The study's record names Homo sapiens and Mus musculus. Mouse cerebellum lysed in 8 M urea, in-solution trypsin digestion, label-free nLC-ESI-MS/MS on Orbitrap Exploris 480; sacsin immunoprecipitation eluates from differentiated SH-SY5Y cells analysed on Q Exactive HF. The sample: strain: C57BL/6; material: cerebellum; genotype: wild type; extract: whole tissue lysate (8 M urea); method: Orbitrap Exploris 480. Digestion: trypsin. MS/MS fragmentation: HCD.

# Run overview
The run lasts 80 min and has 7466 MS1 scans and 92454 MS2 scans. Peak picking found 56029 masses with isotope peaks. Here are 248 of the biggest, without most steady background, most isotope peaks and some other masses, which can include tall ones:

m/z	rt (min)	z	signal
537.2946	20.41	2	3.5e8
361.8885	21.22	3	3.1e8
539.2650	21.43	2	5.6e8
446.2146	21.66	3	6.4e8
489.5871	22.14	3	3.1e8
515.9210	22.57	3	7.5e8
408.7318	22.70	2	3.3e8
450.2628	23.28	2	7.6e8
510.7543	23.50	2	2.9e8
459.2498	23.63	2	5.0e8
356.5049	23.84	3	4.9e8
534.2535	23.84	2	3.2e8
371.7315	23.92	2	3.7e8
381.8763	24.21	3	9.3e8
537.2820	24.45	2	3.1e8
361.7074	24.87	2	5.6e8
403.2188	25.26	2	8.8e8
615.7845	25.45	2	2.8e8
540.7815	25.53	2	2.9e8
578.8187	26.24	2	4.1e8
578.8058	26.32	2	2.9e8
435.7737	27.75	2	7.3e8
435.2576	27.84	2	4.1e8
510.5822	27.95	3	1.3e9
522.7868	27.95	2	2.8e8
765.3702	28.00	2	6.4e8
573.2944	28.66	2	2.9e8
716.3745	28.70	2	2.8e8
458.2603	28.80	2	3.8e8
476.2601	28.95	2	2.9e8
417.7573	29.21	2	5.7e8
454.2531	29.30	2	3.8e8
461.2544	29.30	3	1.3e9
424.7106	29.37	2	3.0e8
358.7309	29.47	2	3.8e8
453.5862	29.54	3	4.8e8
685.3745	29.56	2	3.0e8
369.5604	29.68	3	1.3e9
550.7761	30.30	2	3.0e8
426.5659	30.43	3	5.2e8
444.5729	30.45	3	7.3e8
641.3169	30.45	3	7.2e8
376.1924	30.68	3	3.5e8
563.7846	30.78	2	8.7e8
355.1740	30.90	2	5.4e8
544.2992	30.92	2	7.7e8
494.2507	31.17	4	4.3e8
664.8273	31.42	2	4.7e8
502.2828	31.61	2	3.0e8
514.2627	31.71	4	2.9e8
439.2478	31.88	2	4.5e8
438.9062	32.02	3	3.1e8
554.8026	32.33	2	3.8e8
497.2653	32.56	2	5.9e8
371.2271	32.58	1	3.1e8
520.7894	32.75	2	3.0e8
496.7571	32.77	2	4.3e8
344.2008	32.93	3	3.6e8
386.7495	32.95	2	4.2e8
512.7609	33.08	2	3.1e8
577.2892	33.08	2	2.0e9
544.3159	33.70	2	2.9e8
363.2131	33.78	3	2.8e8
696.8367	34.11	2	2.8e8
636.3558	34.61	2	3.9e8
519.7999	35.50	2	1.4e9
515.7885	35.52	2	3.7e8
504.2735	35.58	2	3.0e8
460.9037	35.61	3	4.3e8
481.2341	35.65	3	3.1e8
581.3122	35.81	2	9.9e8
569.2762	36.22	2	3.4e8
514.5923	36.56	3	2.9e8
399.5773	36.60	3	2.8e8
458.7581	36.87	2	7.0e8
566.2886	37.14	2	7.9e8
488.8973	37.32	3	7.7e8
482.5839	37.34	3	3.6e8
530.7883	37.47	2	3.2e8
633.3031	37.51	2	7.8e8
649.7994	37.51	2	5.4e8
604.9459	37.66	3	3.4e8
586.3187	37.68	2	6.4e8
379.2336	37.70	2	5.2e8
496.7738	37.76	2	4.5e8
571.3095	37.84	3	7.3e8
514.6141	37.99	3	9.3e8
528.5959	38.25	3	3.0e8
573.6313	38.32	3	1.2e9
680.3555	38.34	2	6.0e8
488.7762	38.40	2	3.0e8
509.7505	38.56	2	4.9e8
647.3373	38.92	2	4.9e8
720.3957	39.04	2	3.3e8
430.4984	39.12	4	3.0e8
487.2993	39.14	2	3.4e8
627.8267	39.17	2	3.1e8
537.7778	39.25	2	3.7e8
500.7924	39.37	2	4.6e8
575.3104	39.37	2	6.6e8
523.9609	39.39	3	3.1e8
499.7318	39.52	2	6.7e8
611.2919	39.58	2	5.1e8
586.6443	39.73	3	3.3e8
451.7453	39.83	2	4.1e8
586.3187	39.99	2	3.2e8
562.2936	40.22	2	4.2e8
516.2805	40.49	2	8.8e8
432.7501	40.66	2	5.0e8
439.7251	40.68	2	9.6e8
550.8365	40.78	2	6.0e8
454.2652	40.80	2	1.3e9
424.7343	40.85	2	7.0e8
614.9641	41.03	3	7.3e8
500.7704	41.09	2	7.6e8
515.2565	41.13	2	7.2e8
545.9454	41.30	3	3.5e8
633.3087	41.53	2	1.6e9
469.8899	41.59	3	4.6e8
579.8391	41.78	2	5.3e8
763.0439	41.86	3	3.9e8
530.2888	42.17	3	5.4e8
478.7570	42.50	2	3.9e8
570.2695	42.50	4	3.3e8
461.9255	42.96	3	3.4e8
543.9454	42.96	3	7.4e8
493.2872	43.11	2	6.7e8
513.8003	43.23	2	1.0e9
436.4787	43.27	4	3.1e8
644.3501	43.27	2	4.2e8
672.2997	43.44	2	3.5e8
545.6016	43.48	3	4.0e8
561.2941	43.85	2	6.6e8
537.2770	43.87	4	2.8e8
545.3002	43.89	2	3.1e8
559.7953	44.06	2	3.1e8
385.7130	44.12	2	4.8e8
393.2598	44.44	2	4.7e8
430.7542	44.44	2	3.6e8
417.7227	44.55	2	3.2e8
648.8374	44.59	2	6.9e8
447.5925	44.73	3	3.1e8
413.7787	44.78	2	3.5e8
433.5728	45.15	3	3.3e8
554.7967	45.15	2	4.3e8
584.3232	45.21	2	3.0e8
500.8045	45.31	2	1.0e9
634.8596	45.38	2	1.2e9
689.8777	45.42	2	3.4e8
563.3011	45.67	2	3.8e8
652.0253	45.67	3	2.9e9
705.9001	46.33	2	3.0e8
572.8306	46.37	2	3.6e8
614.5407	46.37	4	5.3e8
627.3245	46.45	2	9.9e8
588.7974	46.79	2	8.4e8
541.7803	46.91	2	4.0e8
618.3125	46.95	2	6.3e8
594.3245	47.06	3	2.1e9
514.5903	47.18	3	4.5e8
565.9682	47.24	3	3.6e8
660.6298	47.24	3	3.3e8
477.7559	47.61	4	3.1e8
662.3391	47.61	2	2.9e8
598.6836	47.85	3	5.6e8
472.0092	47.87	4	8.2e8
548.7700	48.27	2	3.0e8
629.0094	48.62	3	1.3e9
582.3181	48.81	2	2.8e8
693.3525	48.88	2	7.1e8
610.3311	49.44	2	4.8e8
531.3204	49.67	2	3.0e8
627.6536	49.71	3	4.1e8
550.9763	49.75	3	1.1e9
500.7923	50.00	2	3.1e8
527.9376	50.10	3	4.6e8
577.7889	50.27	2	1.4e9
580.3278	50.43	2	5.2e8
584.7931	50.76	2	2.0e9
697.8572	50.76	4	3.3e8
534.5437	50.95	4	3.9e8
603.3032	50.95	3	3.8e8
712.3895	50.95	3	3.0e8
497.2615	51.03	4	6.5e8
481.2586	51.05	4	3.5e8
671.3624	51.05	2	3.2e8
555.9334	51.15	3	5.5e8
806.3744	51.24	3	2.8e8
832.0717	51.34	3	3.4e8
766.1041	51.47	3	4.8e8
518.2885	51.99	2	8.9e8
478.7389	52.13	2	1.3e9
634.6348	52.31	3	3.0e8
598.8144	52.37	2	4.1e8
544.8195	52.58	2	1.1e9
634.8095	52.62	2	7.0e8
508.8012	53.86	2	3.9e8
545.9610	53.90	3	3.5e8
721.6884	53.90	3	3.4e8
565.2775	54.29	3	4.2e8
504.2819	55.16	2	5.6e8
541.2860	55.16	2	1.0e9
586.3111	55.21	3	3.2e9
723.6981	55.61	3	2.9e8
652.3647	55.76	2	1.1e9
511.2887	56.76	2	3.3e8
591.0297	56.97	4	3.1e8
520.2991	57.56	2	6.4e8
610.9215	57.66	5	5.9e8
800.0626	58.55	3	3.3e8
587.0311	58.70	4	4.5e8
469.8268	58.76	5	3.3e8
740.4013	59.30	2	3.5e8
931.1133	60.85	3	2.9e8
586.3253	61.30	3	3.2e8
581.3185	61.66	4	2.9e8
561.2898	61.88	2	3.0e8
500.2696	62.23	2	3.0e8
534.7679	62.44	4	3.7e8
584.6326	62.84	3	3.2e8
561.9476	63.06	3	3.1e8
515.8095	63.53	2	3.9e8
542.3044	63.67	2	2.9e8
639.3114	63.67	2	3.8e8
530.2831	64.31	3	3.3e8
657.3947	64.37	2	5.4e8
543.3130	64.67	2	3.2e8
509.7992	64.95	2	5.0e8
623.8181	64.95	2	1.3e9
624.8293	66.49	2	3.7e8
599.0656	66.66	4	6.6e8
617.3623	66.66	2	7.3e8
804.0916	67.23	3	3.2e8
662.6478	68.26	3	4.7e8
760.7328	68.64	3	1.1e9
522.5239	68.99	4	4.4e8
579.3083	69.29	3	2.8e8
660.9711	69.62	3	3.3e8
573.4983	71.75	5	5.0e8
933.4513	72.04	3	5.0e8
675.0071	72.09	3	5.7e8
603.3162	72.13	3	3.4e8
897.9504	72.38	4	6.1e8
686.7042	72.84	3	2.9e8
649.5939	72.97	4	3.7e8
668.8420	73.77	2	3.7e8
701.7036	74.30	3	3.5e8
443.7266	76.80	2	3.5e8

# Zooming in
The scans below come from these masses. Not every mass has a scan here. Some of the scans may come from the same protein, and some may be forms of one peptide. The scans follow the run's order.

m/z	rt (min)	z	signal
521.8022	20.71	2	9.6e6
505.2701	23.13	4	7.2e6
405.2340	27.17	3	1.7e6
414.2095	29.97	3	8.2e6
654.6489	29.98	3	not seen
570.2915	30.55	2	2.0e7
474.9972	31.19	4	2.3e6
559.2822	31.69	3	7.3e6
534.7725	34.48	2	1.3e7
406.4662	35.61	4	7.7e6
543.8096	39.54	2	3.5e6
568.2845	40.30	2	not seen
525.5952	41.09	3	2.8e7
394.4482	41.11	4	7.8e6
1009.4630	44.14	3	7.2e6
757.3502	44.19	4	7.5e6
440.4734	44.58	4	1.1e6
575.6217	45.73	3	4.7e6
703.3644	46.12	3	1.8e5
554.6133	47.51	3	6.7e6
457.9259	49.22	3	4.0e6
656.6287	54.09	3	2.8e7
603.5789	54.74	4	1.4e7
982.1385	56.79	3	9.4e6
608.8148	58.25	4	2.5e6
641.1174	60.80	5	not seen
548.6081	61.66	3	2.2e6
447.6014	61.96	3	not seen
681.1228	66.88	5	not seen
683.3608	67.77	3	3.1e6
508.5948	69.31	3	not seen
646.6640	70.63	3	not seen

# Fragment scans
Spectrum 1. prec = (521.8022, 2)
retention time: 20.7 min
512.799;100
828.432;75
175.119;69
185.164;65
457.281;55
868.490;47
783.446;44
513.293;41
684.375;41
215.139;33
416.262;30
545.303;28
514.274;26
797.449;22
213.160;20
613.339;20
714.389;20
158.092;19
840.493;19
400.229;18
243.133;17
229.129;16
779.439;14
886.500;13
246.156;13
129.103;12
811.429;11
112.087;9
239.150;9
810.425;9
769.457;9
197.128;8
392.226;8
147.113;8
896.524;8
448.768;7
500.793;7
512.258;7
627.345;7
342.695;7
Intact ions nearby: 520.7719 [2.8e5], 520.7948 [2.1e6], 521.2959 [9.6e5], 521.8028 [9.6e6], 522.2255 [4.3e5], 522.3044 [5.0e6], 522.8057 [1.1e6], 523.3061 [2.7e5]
Marked peaks: 175.119 = y1+ +R, 246.156 = y2+ +A, 416.262 = y4+ +GI, 545.303 = y5+ +E, 457.281 = y8++ +LVR, 243.133 = b2+ +EL, 627.345 = b5+ +VRE, 797.449 = b7+ +GI, 868.490 = b8+ +A, 158.092 = y1-NH3+, 229.129 = y2-NH3+, 342.695 = y6-NH3++, 783.446 = y7-NH3+, 392.226 = y7-NH3++, 896.524 = y8-NH3+, 448.768 = y8-NH3++, 779.439 = b7-H2O+, 215.139 = a2+, 769.457 = a7+, 840.493 = a8+, 512.799 = precursor-H2O++, 513.293 = precursor-NH3++, 185.164 = int LV-CO, 213.160 = int LV, 112.087 = imm(R-NH3)
Top hit: ELVREGIAR (99%)

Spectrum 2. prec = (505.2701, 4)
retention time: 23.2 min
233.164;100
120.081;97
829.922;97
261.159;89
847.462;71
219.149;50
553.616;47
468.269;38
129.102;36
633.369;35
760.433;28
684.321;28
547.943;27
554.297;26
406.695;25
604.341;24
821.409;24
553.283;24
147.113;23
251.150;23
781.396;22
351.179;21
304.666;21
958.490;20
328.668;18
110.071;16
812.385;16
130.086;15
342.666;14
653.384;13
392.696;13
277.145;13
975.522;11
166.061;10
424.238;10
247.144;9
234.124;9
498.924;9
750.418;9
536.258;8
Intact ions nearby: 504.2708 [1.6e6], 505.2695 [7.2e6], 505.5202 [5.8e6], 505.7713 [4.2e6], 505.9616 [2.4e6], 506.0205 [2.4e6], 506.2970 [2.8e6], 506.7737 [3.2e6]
Marked peaks: 147.113 = y1+ +K, 604.341 = y5+, 760.433 = y7+ +GV, 847.462 = y8+ +S, 424.238 = y8++, 975.522 = y9+ +Q, 781.396 = y14++, 829.922 = y15++ +P, 553.616 = y15+++, 261.159 = b2+ +IF, 129.102 = y1-H2O+, 130.086 = y1-NH3+, 958.490 = y9-NH3+, 821.409 = y15-NH3++, 233.164 = a2+, 219.149 = int FV-CO, 247.144 = int FV, 553.283 = int PARNN, 684.321 = int PARNNM, 120.081 = imm(F)
Top hit: IFVPARNNMQSGVNNTKK (90%)

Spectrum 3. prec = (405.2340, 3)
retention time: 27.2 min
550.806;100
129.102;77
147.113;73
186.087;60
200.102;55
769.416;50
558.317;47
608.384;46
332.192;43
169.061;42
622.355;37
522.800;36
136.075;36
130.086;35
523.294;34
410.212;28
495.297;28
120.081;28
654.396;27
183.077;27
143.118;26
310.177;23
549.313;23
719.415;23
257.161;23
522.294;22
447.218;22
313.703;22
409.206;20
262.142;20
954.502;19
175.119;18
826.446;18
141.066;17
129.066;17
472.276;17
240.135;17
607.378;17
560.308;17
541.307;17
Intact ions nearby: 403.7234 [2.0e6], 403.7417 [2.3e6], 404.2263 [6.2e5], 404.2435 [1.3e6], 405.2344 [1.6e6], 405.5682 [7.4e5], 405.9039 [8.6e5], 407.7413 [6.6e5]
Marked peaks: 147.113 = y1+ +K, 332.192 = y3+ +GQ, 447.218 = y4+ +D, 560.308 = y5+ +L, 522.294 = y9++, 550.806 = y10++ +G, 541.307 = b5+, 654.396 = b6+ +L, 129.102 = y1-H2O+, 130.086 = y1-NH3+, 257.161 = y2-H2O+, 523.294 = b5-H2O+, 143.118 = a2+
Top hit: LGDRVLLDGQK (99%)

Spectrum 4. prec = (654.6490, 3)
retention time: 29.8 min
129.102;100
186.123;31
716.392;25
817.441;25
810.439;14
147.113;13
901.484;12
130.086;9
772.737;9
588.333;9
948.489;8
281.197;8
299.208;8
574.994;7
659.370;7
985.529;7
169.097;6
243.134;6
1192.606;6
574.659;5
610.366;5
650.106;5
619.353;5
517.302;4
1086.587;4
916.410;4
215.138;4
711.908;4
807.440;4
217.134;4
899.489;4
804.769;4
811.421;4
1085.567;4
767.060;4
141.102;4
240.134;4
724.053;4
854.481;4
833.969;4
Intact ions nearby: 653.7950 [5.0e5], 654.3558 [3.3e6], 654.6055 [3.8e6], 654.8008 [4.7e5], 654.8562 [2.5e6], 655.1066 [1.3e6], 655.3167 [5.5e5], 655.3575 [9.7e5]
Marked peaks: -
Top hit: no confident match
Part of the spectrum fits: GKLEEQKPERVKPFMTGAAEQIK (4+), giving 147.113 = y1+, 186.123 = b2+, 299.208 = b3+, 517.302 = y4+, 588.333 = y5+, 659.370 = y6+, 716.392 = y7+, 817.441 = y8+, 1192.606 = y11+

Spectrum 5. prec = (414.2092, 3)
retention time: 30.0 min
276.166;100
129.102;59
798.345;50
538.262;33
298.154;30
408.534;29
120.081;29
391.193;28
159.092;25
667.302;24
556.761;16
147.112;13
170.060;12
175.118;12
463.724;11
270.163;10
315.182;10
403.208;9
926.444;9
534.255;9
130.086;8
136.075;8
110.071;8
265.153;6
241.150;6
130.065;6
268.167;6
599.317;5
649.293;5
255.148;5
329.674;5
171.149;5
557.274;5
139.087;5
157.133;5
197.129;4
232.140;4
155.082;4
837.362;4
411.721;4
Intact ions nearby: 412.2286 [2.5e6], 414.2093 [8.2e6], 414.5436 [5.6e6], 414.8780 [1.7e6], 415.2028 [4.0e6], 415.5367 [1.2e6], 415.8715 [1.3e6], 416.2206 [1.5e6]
Marked peaks: 175.118 = y1+ +R, 276.166 = y2+ +T, 391.193 = y3+ +D, 538.262 = y4+ +F, 667.302 = y5+ +E, 798.345 = y6+ +M, 926.444 = y7+ +K, 463.724 = y7++, 556.761 = y8++ +W, 315.182 = b2+ +KW, 649.293 = y5-H2O+, 298.154 = b2-NH3+, 408.534 = precursor-NH3+++, 120.081 = imm(F), 159.092 = imm(W)
Top hit: KWKMEFDTR (99%)

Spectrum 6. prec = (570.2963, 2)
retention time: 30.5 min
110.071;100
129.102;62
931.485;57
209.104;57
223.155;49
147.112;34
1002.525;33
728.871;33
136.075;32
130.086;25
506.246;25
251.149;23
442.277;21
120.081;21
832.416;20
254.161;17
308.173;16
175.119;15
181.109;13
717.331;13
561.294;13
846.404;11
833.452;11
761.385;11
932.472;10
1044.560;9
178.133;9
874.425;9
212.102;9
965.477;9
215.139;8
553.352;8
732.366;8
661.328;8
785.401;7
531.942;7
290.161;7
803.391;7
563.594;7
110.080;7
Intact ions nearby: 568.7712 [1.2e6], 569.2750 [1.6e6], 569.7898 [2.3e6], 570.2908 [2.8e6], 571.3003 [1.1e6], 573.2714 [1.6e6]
Marked peaks: 147.112 = y1+ +K, 761.385 = y6+, 832.416 = y7+ +A, 931.485 = y8+ +V, 1002.525 = y9+ +A, 209.104 = b2+ +HA, 308.173 = b3+ +V, 129.102 = y1-H2O+, 130.086 = y1-NH3+, 290.161 = b3-H2O+, 181.109 = a2+, 561.294 = precursor-H2O++, 110.071 = imm(H)
Top hit: HAVAEEEARK (90%)

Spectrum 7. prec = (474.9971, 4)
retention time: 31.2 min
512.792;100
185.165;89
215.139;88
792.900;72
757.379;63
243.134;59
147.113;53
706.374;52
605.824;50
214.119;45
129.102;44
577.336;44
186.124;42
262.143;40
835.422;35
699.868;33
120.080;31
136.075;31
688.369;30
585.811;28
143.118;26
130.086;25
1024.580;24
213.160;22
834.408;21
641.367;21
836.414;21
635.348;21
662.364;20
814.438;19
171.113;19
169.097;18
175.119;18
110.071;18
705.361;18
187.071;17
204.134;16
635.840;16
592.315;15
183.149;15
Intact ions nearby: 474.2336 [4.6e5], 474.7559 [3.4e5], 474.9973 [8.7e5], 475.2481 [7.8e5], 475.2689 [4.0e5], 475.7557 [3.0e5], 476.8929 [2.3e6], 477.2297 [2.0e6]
Marked peaks: 147.113 = y1+ +K, 641.367 = y6+, 585.811 = y10++, 635.348 = y11++ +V, 699.868 = y12++ +E, 757.379 = y13++ +D, 792.900 = y14++ +A, 214.119 = b2+ +VN, 129.102 = y1-H2O+, 130.086 = y1-NH3+, 186.124 = a2+
Top hit: VNVADEVQRNMGSPRPK (99%)

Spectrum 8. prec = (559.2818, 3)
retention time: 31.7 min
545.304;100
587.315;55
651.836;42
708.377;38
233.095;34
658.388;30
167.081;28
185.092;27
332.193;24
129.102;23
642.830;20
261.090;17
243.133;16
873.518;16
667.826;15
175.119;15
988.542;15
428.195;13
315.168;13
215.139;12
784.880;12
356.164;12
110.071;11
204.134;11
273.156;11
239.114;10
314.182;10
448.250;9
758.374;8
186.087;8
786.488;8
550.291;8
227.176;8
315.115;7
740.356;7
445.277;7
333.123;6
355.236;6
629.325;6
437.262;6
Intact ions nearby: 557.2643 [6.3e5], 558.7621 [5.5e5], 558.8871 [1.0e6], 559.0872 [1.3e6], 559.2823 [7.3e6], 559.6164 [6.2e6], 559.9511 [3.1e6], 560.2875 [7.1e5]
Marked peaks: 175.119 = y1+ +R, 448.250 = y4+ +SSV, 545.304 = y5+ +P, 273.156 = y5++, 658.388 = y6+ +L, 786.488 = y7+ +K, 873.518 = y8+ +S, 437.262 = y8++, 988.542 = y9+ +D, 587.315 = y11++ +GQ, 651.836 = y12++ +E, 708.377 = y13++ +L, 261.090 = b2+ +EM, 550.291 = y10-NH3++, 642.830 = y12-H2O++, 356.164 = b3-H2O+, 233.095 = a2+, 167.081 = int PS-H2O, 185.092 = int PS, 186.087 = int GQ, 215.139 = int LE-CO, 243.133 = int LE
Top hit: EMLEGQDSKLPSSVR (99%)

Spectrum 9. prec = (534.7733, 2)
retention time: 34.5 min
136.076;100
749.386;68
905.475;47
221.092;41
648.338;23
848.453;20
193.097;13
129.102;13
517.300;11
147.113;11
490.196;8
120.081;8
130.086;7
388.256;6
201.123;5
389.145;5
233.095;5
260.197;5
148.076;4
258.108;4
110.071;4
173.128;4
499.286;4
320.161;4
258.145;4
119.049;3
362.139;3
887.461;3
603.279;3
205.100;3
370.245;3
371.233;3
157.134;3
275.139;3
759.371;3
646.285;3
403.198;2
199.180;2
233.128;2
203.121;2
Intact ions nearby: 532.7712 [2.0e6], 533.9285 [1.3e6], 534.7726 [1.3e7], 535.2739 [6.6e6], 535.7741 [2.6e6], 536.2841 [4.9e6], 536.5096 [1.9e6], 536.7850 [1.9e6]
Marked peaks: 147.113 = y1+ +K, 260.197 = y2+ +I, 388.256 = y3+ +Q, 517.300 = y4+ +E, 648.338 = y5+ +M, 749.386 = y6+ +T, 848.453 = y7+ +V, 905.475 = y8+ +G, 221.092 = b2+ +YG, 320.161 = b3+ +V, 129.102 = y1-H2O+, 130.086 = y1-NH3+, 370.245 = y3-H2O+, 371.233 = y3-NH3+, 499.286 = y4-H2O+, 887.461 = y8-H2O+, 403.198 = b4-H2O+, 193.097 = a2+, 173.128 = int VT-CO, 201.123 = int VT, 205.100 = int TM-CO, 233.095 = int TM, 258.108 = int EQ, 258.145 = int GVT, 362.139 = int TME, 490.196 = int TMEQ, 136.076 = imm(Y)
Top hit: YGVTMEQIK (99%)

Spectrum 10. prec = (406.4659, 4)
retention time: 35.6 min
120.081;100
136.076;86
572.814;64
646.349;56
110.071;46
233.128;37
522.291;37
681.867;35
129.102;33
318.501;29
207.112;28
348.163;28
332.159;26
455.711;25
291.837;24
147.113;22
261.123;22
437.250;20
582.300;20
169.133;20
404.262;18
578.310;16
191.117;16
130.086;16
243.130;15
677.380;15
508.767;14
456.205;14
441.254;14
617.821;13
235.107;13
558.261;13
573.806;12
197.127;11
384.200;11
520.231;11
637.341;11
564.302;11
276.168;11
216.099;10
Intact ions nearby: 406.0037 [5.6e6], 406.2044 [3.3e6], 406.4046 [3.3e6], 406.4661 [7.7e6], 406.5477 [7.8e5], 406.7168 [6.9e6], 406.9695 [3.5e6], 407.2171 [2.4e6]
Marked peaks: 147.113 = y1+ +K, 404.262 = y3+ +TR, 522.291 = y8++, 572.814 = y9++ +T, 646.349 = y10++ +F, 681.867 = y11++ +A, 261.123 = b2+ +PY, 332.159 = b3+ +A, 129.102 = y1-H2O+, 130.086 = y1-NH3+, 564.302 = y9-NH3++, 637.341 = y10-H2O++, 233.128 = a2+, 207.112 = int YA-CO, 235.107 = int YA, 120.081 = imm(F), 136.076 = imm(Y)
Top hit: PYAFTARPWETRK (99%)

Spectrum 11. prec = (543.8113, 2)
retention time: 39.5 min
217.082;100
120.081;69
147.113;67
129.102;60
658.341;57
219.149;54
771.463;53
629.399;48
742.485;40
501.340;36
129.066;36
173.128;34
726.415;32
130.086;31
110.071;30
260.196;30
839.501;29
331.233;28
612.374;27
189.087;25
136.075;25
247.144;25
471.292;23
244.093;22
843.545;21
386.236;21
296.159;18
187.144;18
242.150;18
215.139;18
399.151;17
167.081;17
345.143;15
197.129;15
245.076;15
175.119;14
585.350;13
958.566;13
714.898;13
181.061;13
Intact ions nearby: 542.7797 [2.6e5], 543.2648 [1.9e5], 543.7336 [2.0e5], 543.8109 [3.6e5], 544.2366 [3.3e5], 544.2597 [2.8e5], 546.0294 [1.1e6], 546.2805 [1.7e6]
Marked peaks: 147.113 = y1+ +K, 260.196 = y2+ +L, 331.233 = y3+ +A, 501.340 = y5+ +GI, 629.399 = y6+ +Q, 742.485 = y7+ +L, 843.545 = y8+ +T, 958.566 = y9+ +D, 129.066 = b2+ +AG, 244.093 = b3+ +D, 345.143 = b4+ +T, 129.102 = y1-H2O+, 130.086 = y1-NH3+, 612.374 = y6-NH3+, 242.150 = int GIA
Top hit: AGDTLQGIALK (99%)

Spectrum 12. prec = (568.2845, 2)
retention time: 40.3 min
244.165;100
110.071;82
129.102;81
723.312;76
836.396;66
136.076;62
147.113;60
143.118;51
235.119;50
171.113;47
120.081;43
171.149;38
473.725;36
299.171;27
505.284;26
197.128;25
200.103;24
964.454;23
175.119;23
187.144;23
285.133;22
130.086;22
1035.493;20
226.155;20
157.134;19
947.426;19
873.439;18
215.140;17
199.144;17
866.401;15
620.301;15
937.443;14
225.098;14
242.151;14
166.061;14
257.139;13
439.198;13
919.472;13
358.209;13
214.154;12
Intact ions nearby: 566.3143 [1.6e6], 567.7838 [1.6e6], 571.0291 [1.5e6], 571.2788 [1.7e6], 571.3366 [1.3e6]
Marked peaks: 147.113 = y1+ +K, 866.401 = y8+, 937.443 = y9+ +A, 199.144 = b2+ +VV, 129.102 = y1-H2O+, 130.086 = y1-NH3+, 171.149 = a2+
Top hit: VVAACAM[Oxidation]PVMK (25%); else VVAACAMPVM[Oxidation]K (15%)

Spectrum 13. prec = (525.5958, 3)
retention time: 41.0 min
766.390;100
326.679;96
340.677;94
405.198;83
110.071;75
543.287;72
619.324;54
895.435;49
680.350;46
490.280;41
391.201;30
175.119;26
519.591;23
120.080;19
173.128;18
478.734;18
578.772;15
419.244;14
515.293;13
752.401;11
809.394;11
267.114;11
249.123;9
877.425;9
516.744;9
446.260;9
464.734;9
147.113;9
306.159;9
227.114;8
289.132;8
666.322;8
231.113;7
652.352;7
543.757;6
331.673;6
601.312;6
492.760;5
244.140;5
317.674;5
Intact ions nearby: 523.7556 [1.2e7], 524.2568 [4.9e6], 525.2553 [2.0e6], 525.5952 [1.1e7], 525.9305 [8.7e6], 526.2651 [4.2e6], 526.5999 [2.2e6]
Marked peaks: 175.119 = y1+ +R, 306.159 = y2+ +M, 419.244 = y3+ +L, 490.280 = y4+ +A, 619.324 = y5+ +E, 766.390 = y6+ +F, 895.435 = y7+ +E, 666.322 = y11++, 244.140 = b2+ +SR, 543.287 = b5+ +LGE, 680.350 = b6+ +H, 340.677 = b6++, 809.394 = b7+ +E, 405.198 = b7++, 478.734 = b8++ +F, 578.772 = b10++ +EA, 289.132 = y2-NH3+, 601.312 = y5-H2O+, 877.425 = y7-H2O+, 227.114 = b2-NH3+, 331.673 = b6-H2O++, 515.293 = a5+, 652.352 = a6+, 519.591 = precursor-H2O+++, 110.071 = imm(H), 120.080 = imm(F)
Top hit: SRLGEHEFEALMR (99%)

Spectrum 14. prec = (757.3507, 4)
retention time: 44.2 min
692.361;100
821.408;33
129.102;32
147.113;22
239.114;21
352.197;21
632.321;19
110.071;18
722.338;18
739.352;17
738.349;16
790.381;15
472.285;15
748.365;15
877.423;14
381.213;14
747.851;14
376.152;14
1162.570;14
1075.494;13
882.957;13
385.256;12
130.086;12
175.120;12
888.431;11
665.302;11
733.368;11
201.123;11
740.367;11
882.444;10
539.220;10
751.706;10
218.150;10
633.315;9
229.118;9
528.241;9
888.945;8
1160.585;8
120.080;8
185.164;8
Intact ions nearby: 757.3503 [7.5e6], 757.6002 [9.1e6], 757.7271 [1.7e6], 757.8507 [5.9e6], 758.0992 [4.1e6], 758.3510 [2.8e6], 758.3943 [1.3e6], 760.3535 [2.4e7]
Marked peaks: 175.120 = y1+ +R, 385.256 = y3+ +PL, 472.285 = y4+ +S, 632.321 = y5+ +C[Carbamidomethyl], 733.368 = y6+ +T, 877.423 = y8+ +SG, 722.338 = b6+, 821.408 = b7+ +V, 888.431 = b17++, 1075.494 = b21++, 110.071 = imm(H), 120.080 = imm(F)
Top hit: KYSDVEVPASVTGHSFASDGDSGTC[Carbamidomethyl]SPLR (90%)

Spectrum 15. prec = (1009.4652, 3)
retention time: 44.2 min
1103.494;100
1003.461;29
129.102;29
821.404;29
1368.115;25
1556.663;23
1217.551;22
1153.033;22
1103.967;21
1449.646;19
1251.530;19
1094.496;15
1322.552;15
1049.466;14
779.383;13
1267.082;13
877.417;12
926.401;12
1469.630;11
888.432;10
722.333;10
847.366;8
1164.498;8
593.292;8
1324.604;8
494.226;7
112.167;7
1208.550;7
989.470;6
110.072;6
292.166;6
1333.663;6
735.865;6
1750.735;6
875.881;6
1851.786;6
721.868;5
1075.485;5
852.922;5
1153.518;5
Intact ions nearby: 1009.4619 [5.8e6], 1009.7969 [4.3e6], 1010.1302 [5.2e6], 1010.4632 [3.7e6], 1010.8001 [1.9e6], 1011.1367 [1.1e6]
The same neutral mass as scan 14, at another charge and at about the same time. Shared peaks include that scan's b6+, b7+, b17++, b21++ and y8+.
Marked peaks: 877.417 = y8+, 1049.466 = y10+ +GD, 1164.498 = y11+ +D, 1251.530 = y12+ +S, 1322.552 = y13+ +A, 1469.630 = y14+ +F, 1556.663 = y15+ +S, 847.366 = y16++ +H, 1750.735 = y17+ +G, 875.881 = y17++, 1851.786 = y18+ +T, 926.401 = y18++, 1103.494 = y22++, 1153.033 = y23++ +V, 1217.551 = y24++ +E, 1267.082 = y25++ +V, 1324.604 = y26++ +D, 1368.115 = y27++ +S, 1449.646 = y28++ +Y, 292.166 = b2+ +KY, 494.226 = b4+ +SD, 593.292 = b5+ +V, 722.333 = b6+ +E, 821.404 = b7+ +V, 1333.663 = b13+, 735.865 = b14++ +H, 779.383 = b15++ +S, 852.922 = b16++ +F, 888.432 = b17++ +A, 989.470 = b19++ +SD, 1075.485 = b21++ +GD, 1094.496 = y22-H2O++, 1208.550 = y24-H2O++, 1003.461 = precursor-H2O+++, 110.072 = imm(H)
Top hit: KYSDVEVPASVTGHSFASDGDSGTC[Carbamidomethyl]SPLR (99%)

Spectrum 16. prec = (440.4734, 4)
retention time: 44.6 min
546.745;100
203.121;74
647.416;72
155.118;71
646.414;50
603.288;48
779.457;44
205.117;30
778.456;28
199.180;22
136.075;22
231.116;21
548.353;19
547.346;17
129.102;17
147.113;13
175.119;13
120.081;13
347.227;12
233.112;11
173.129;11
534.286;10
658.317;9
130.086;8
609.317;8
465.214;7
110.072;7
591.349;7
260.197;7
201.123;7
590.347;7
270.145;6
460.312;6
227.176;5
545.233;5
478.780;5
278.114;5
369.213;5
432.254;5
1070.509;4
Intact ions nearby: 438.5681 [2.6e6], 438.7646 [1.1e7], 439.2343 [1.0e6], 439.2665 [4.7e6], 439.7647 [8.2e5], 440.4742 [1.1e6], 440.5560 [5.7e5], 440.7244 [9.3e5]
Marked peaks: 175.119 = y1+ +R, 534.286 = y8++, 278.114 = b2+ +YN, 110.072 = imm(H), 136.075 = imm(Y)
Top hit: YNLATEEIERDLHR (60%)

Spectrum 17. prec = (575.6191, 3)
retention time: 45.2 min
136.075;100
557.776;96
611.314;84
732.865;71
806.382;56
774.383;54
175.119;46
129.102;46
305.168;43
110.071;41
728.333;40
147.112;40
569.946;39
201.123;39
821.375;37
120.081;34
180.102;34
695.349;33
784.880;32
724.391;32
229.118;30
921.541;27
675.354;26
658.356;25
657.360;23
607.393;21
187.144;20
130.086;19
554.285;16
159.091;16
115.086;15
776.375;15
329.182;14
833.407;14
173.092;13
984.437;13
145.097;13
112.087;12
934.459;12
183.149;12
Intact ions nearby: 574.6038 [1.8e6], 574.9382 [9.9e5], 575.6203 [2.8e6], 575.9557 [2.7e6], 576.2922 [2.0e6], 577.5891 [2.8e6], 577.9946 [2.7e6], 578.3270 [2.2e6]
Marked peaks: 175.119 = y1+ +R, 695.349 = y5+, 675.354 = y10++, 732.865 = y11++ +D, 806.382 = y12++ +M[Oxidation], 774.383 = y12-CH4SO++, 554.285 = precursor-CH4SO+++, 569.946 = precursor-NH3+++, 112.087 = imm(R-NH3), 120.081 = imm(F)
Top hit: IM[Oxidation]DQQRLEPEFFR (99%)

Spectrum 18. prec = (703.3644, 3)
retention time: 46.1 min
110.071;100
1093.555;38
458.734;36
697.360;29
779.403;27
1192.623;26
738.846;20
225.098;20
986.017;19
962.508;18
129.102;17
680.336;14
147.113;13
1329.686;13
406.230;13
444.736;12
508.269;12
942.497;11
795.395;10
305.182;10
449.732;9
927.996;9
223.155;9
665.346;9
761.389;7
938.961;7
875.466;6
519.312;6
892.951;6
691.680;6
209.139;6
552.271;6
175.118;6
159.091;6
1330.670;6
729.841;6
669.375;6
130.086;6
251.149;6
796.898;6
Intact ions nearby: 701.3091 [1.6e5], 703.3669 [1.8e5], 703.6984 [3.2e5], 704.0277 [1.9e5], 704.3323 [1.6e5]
Marked peaks: 147.113 = y1+ +K, 305.182 = y3+ +GT, 406.230 = y4+ +T, 519.312 = y5+ +L, 962.508 = y9+, 1093.555 = y10+ +M, 1192.623 = y11+ +V, 1329.686 = y12+ +H, 665.346 = y12++, 942.497 = y17++, 986.017 = y18++ +S, 225.098 = b2+ +HS, 552.271 = b5+ +VEV, 680.336 = b6+ +Q, 779.403 = b7+ +V, 458.734 = b8++ +H, 508.269 = b9++ +V, 738.846 = b13++, 795.395 = b14++ +I, 129.102 = y1-H2O+, 130.086 = y1-NH3+, 761.389 = b7-H2O+, 449.732 = b8-H2O++, 729.841 = b13-H2O++, 697.360 = precursor-H2O+++, 110.071 = imm(H)
Top hit: HSVEVQVHVMSENILTGTK (99%)

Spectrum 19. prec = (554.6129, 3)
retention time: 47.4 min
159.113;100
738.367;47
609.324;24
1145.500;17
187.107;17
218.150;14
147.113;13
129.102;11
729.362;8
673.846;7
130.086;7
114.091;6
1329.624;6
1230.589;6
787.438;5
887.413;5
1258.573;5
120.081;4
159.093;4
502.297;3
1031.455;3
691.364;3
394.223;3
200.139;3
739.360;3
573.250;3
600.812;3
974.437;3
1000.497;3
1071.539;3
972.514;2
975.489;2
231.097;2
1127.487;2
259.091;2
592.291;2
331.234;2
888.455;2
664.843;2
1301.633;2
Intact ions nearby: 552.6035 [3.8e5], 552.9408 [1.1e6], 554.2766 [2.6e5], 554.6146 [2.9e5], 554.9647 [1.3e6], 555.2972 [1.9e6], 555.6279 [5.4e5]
Marked peaks: 147.113 = y1+ +K, 218.150 = y2+ +A, 331.234 = y3+ +I, 502.297 = y5+ +GN, 609.324 = y10++, 673.846 = y11++ +E, 738.367 = y12++ +E, 187.107 = b2+ +SV, 129.102 = y1-H2O+, 130.086 = y1-NH3+, 200.139 = y2-H2O+, 600.812 = y10-NH3++, 664.843 = y11-H2O++, 729.362 = y12-H2O++, 159.113 = a2+, 231.097 = int EE-CO, 259.091 = int EE, 120.081 = imm(F), 159.093 = imm(W)
Top hit: SVEEPREFWGNIAK (99%)

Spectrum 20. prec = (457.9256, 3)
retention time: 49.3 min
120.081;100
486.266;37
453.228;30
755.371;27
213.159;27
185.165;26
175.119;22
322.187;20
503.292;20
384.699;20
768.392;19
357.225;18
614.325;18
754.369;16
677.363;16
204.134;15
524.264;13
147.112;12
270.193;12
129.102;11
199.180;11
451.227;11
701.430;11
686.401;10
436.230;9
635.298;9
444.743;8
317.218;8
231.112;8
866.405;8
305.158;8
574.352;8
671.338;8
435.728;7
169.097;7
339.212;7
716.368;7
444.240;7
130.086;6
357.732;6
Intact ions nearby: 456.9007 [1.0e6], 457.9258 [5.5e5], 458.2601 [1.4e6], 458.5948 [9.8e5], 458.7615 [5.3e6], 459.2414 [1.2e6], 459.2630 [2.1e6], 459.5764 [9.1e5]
Marked peaks: 147.112 = y1+ +K, 204.134 = y2+ +G, 317.218 = y3+ +I, 574.352 = y6+ +GSL, 677.363 = y7+ +C, 213.159 = b2+ +LV, 129.102 = y1-H2O+, 130.086 = y1-NH3+, 185.165 = a2+
Top hit: LVVPASQCGSLIGK (90%)

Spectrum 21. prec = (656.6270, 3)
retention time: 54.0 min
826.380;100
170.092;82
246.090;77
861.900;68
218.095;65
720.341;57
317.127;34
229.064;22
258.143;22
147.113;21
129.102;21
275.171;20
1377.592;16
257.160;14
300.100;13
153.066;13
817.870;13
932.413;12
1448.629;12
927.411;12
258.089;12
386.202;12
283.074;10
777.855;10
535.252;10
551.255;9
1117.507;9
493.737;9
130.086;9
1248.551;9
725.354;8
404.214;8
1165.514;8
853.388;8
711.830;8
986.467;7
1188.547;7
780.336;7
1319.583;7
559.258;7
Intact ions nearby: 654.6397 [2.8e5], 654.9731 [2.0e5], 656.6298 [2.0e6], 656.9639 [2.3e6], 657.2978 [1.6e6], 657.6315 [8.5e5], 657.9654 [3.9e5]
Marked peaks: 147.113 = y1+ +K, 275.171 = y2+ +Q, 404.214 = y3+ +E, 535.252 = y4+ +M, 780.336 = y6+ +NM, 927.411 = y7+ +F, 720.341 = y11++, 777.855 = y12++ +D, 826.380 = y13++ +P, 551.255 = y13+++, 861.900 = y14++ +A, 246.090 = b2+ +NM, 317.127 = b3+ +A, 1188.547 = b10+, 129.102 = y1-H2O+, 130.086 = y1-NH3+, 257.160 = y2-H2O+, 258.143 = y2-NH3+, 386.202 = y3-H2O+, 711.830 = y11-NH3++, 817.870 = y13-NH3++, 853.388 = y14-NH3++, 229.064 = b2-NH3+, 300.100 = b3-NH3+, 218.095 = a2+, 725.354 = int PDLRQD
Top hit: NMAPDLRQDFNMMEQK (99%)

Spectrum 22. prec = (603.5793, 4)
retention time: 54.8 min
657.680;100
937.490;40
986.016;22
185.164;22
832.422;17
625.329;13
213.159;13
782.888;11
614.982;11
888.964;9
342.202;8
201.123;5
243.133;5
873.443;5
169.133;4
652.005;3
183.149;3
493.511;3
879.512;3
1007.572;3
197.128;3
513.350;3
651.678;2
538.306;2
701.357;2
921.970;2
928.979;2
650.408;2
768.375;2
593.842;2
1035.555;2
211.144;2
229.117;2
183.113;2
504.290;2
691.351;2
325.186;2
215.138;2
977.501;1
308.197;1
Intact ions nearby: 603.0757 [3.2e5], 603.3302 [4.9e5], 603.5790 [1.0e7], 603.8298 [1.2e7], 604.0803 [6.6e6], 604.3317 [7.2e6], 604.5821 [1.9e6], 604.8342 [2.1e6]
Marked peaks: 701.357 = y11++, 782.888 = y12++ +Y, 832.422 = y13++ +V, 888.964 = y14++ +I, 937.490 = y15++ +P, 625.329 = y15+++, 986.016 = y16++ +P, 657.680 = y16+++, 1035.555 = y17++ +V, 213.159 = b2+ +VL, 342.202 = b3+ +E, 928.979 = y15-NH3++, 977.501 = y16-NH3++, 185.164 = a2+, 169.133 = int VP-CO, 183.149 = int PI-CO, 197.128 = int VP, 201.123 = int EV-CO, 211.144 = int PI, 215.138 = int LE-CO, 229.117 = int EV, 243.133 = int LE, 308.197 = int PPI
Top hit: VLEVPPIVYLRQEQEEEGRK (90%)

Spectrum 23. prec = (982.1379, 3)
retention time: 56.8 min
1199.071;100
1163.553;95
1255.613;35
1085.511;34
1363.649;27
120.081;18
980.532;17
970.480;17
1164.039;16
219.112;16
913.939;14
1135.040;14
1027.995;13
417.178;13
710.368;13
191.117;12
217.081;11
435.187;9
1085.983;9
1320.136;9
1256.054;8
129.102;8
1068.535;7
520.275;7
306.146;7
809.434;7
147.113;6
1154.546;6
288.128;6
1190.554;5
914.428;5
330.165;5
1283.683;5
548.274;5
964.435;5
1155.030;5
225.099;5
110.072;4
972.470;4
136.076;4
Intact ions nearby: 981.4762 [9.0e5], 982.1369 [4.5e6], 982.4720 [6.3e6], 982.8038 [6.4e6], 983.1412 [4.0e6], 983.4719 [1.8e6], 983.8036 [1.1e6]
Marked peaks: 147.113 = y1+ +K, 710.368 = y6+, 809.434 = y7+ +V, 1068.535 = y9+ +MQ, 913.939 = y17++, 970.480 = y18++ +L, 1027.995 = y19++ +D, 1085.511 = y20++ +D, 1135.040 = y21++ +V, 1163.553 = y22++ +G, 1199.071 = y23++ +A, 1255.613 = y24++ +I, 1320.136 = y25++ +E, 1363.649 = y26++ +S, 219.112 = b2+ +FA, 306.146 = b3+ +S, 435.187 = b4+ +E, 548.274 = b5+ +I, 129.102 = y1-H2O+, 1154.546 = y22-H2O++, 1155.030 = y22-NH3++, 1190.554 = y23-NH3++, 417.178 = b4-H2O+, 191.117 = a2+, 520.275 = a5+, 217.081 = int SE, 330.165 = int SEI, 120.081 = imm(F), 136.076 = imm(Y)
Top hit: FASEIAGVDDLGTTGRGNDMQVGTYIEK (99%)

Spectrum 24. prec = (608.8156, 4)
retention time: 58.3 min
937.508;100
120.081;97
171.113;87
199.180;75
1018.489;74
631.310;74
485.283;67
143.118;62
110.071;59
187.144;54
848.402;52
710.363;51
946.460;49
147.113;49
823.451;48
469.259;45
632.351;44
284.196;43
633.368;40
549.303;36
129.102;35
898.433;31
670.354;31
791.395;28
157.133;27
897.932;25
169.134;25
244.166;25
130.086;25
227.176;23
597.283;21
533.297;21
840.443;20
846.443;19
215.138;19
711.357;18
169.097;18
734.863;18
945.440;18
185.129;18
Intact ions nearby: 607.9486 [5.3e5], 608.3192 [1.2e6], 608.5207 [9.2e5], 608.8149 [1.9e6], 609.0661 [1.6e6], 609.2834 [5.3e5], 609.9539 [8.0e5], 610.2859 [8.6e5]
Marked peaks: 147.113 = y1+ +K, 244.166 = y2+ +P, 848.402 = y14++, 897.932 = y15++ +V, 946.460 = y16++ +P, 631.310 = y16+++, 1018.489 = y18++ +GS, 171.113 = b2+ +VA, 284.196 = b3+ +L, 129.102 = y1-H2O+, 130.086 = y1-NH3+, 143.118 = a2+, 110.071 = imm(H), 898.433 = y15++ isotope
Top hit: VALIGSPVDLTYRYDH[Oxidation]LGDSPK (30%)

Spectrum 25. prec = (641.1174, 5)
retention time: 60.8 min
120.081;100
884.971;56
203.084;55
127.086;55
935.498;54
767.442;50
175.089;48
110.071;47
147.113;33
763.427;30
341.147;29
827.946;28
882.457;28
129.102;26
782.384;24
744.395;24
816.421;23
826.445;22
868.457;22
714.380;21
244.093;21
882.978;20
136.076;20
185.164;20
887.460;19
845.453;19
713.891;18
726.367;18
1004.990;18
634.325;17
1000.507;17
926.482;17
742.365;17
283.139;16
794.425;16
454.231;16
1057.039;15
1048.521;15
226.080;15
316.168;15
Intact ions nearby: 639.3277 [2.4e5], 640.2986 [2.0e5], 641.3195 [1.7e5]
Marked peaks: 147.113 = y1+ +K, 767.442 = y7+, 713.891 = y12++, 763.427 = y13++ +V, 827.946 = y14++ +E, 884.971 = y15++ +N, 935.498 = y16++ +T, 1057.039 = y18++ +NE, 1000.507 = y27+++, 203.084 = b2+ +AM, 316.168 = b3+ +L, 742.365 = b8+, 129.102 = y1-H2O+, 926.482 = y16-H2O++, 1048.521 = y18-NH3++, 175.089 = a2+, 226.080 = int EN-H2O, 244.093 = int EN, 283.139 = int PGQ, 110.071 = imm(H), 120.081 = imm(F)
Top hit: AMLSGPGQFAENETNEVNFREIPSHVLSK (90%)

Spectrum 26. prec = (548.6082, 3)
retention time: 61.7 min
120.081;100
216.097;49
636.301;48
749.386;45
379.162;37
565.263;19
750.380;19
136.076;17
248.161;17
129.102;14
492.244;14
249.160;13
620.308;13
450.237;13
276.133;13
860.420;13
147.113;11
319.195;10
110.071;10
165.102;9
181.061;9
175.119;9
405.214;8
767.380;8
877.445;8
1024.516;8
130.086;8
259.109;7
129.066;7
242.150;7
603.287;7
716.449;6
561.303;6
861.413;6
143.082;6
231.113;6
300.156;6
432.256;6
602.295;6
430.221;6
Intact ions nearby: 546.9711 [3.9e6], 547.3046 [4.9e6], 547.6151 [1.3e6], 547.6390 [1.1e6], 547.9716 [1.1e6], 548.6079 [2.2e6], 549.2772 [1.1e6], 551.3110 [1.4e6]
Marked peaks: 147.113 = y1+ +K, 248.161 = y2+ +T, 319.195 = y3+ +A, 450.237 = y4+ +M, 565.263 = y5+ +D, 636.301 = y6+ +A, 749.386 = y7+ +L, 877.445 = y8+ +Q, 1024.516 = y9+ +F, 216.097 = b2+ +SQ, 379.162 = b3+ +Y, 492.244 = b4+ +L, 620.308 = b5+ +Q, 767.380 = b6+ +F, 129.102 = y1-H2O+, 130.086 = y1-NH3+, 860.420 = y8-NH3+, 430.221 = y8-H2O++, 602.295 = b5-H2O+, 603.287 = b5-NH3+, 242.150 = int LQ, 276.133 = int QF, 300.156 = int LAD, 405.214 = int QYL, 120.081 = imm(F), 136.076 = imm(Y)
Top hit: SQYLQFQLADMATK (99%)

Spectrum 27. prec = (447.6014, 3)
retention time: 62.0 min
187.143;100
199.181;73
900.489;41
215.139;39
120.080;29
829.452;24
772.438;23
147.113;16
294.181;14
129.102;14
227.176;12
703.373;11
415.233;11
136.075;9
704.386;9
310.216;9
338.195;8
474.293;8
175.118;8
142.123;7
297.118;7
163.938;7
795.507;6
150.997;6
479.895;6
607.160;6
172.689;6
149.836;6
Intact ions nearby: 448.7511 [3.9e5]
Marked peaks: 147.113 = y1+ +K, 294.181 = y2+ +F, 338.195 = y6++, 772.438 = y7+ +P, 829.452 = y8+ +G, 415.233 = y8++, 900.489 = y9+ +A, 227.176 = b2+ +II, 129.102 = y1-H2O+, 310.216 = b3-H2O+, 199.181 = a2+, 187.143 = int IT-CO, 215.139 = int IT, 120.080 = imm(F)
Top hit: IITLAGPT[Dehydrated]NAIFK (85%)

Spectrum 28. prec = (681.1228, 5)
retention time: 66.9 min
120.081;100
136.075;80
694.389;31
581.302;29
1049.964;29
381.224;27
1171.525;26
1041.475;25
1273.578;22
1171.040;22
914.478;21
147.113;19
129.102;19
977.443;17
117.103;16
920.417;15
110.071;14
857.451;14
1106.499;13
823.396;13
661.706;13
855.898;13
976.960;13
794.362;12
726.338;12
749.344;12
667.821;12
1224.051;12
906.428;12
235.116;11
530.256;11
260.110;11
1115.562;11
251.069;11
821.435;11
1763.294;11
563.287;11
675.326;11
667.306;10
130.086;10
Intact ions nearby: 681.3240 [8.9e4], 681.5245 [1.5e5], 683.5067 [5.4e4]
Marked peaks: 147.113 = y1+ +K, 381.224 = y3+ +PH, 581.302 = y5+ +EA, 694.389 = y6+ +I, 857.451 = y7+ +Y, 914.478 = y8+ +G, 260.110 = b2+ +VC[Carbamidomethyl], 1049.964 = b16++, 1106.499 = b17++ +I, 1171.040 = b18++ +E, 129.102 = y1-H2O+, 130.086 = y1-NH3+, 563.287 = y5-H2O+, 110.071 = imm(H), 120.081 = imm(F), 136.075 = imm(Y)
Top hit: VC[Carbamidomethyl]FQYMNRGDRWIQDEIEFGYIEAPHK (90%)

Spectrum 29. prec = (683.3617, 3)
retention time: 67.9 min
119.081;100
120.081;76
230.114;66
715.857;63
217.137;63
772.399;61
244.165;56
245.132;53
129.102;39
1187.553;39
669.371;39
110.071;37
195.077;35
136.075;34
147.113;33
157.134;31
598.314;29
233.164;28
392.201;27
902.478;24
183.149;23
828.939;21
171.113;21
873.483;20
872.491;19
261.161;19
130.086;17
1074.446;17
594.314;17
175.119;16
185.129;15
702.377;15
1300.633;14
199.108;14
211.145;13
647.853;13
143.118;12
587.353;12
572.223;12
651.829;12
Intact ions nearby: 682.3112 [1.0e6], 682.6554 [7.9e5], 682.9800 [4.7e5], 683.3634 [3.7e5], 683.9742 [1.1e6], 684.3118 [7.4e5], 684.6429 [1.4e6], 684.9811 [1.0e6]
Marked peaks: 147.113 = y1+ +K, 244.165 = y2+ +P, 594.314 = y11++, 651.829 = y12++ +D, 715.857 = y14++ +GA, 772.399 = y15++ +L, 828.939 = y16++ +L, 902.478 = y17++ +F, 245.132 = b2+ +ML, 392.201 = b3+ +F, 129.102 = y1-H2O+, 130.086 = y1-NH3+, 217.137 = a2+, 143.118 = int LG-CO, 171.113 = int LG, 183.149 = int LP-CO, 211.145 = int LP, 233.164 = int LF-CO, 261.161 = int LF, 120.081 = imm(F)
Top hit: MLFLLGADGGCITRQDLPK (90%)

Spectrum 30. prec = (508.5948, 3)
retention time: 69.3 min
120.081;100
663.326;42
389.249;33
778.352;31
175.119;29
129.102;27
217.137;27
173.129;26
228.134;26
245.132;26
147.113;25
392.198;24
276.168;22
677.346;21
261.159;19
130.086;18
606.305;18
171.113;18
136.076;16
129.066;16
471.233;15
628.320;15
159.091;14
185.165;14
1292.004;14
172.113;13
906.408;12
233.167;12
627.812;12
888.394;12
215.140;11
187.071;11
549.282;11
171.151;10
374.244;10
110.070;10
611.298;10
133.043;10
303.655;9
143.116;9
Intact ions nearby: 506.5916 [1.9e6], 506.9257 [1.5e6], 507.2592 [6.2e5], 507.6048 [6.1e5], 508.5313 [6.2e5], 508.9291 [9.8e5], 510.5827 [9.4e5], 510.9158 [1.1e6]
Marked peaks: 175.119 = y1+ +R, 276.168 = y2+ +T, 389.249 = y3+ +I, 549.282 = y4+ +C[Carbamidomethyl], 606.305 = y5+ +G, 303.655 = y5++, 663.326 = y6+ +G, 778.352 = y7+ +D, 906.408 = y9+ +GA, 245.132 = b2+ +ML, 392.198 = b3+ +F, 888.394 = y9-H2O+, 217.137 = a2+, 129.066 = int GA, 143.116 = int LG-CO, 171.113 = int LG, 187.071 = int AD, 215.140 = int IT, 233.167 = int LF-CO, 261.159 = int LF, 374.244 = int LFL, 120.081 = imm(F), 133.043 = imm(C(cam))
Top hit: MLFLLGADGGC[Carbamidomethyl]ITR (99%)

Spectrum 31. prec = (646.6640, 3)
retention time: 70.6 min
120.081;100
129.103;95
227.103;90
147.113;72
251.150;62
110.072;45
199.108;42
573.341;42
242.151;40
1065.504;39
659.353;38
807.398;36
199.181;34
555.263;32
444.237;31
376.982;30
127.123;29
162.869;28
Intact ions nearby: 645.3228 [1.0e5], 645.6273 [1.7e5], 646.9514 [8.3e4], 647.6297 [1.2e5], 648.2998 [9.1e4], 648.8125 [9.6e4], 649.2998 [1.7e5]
Marked peaks: -
Top hit: no reliable match

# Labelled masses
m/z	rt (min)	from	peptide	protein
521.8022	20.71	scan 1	ELVREGIAR	Asrgl1
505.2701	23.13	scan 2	IFVPARNNMQSGVNNTKK	Ndufs4
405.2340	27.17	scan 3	LGDRVLLDGQK	Clip3
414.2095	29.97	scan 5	KWKMEFDTR	Ndufs4
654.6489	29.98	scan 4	unassigned	-
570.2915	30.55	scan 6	HAVAEEEARK	Immt
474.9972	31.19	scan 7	VNVADEVQRNMGSPRPK	Add2
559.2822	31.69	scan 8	EMLEGQDSKLPSSVR	Wdr37
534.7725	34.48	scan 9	YGVTMEQIK	Lysmd2 (or a close relative)
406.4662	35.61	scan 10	PYAFTARPWETRK	Ndufs1
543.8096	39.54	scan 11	AGDTLQGIALK	Lysmd2
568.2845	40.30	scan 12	VVAACAM[Oxidation]PVMK (only a guess)	Ndufs1, if the peptide is right
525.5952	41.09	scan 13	SRLGEHEFEALMR	Add2
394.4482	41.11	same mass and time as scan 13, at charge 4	SRLGEHEFEALMR	Add2
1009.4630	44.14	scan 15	KYSDVEVPASVTGHSFASDGDSGTC[Carbamidomethyl]SPLR	Add1
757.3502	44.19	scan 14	KYSDVEVPASVTGHSFASDGDSGTC[Carbamidomethyl]SPLR	Add1
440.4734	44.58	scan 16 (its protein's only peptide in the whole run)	YNLATEEIERDLHR (uncertain)	Tbc1d9, if the peptide is right (rests on one peptide)
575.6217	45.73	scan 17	IM[Oxidation]DQQRLEPEFFR	Dock4
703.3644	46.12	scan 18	HSVEVQVHVMSENILTGTK	Acot7
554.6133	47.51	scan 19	SVEEPREFWGNIAK	Acss2
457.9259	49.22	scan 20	LVVPASQCGSLIGK	Pcbp2 (or a close relative)
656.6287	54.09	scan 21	NMAPDLRQDFNMMEQK	Add1
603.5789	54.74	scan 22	VLEVPPIVYLRQEQEEEGRK	Acot7
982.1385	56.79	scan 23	FASEIAGVDDLGTTGRGNDMQVGTYIEK	Ndufs1
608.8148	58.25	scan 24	VALIGSPVDLTYRYDH[Oxidation]LGDSPK (only a guess)	Ndufs1, if the peptide is right
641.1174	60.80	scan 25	AMLSGPGQFAENETNEVNFREIPSHVLSK	Eloc
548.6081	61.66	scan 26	SQYLQFQLADMATK	Acad8
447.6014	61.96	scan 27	IITLAGPT[Dehydrated]NAIFK	Pcbp2
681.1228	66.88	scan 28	VC[Carbamidomethyl]FQYMNRGDRWIQDEIEFGYIEAPHK	Padi2
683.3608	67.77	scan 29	MLFLLGADGGCITRQDLPK	Ndufs1
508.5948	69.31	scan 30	MLFLLGADGGC[Carbamidomethyl]ITR	Ndufs1
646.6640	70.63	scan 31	unassigned	-

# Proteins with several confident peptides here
- Scans 2 and 5: 2 peptides of NADH dehydrogenase [ubiquinone] iron-sulfur protein 4, mitochondrial (Ndufs4, Q9CXZ1). These scans cover residues 79-104 of its 175 residues.
- Scans 7 and 13: 2 peptides of Beta-adducin (Add2, Q9QYB8). These scans cover residues 358-370 and 443-459 of its 725 residues.
- Scans 9 and 11: 2 peptides of LysM and putative peptidoglycan-binding domain-containing protein 2 (Lysmd2, Q9D7V2). These scans cover residues 77-96 of its 215 residues. 1 of the peptides could also come from a close relative.
- Scans 10, 23, 29 and 30: 4 peptides of NADH-ubiquinone oxidoreductase 75 kDa subunit, mitochondrial (Ndufs1, Q91VD9). These scans cover residues 185-212, 235-247 and 544-562 of its 727 residues. Scans 12 and 24 may belong here too.
- Scans 14, 15 and 21: 2 peptides of Alpha-adducin (Add1, Q9QYC0). These scans cover residues 40-55 and 406-434 of its 735 residues.
- Scans 18 and 22: 2 peptides of Cytosolic acyl coenzyme A thioester hydrolase (Acot7, Q91V12). These scans cover residues 135-153 and 174-193 of its 381 residues.
- Scans 20 and 27: 2 peptides of Poly(rC)-binding protein 2 (Pcbp2, Q61990). These scans cover residues 58-70 and 102-115 of its 362 residues. 1 of the peptides could also come from a close relative.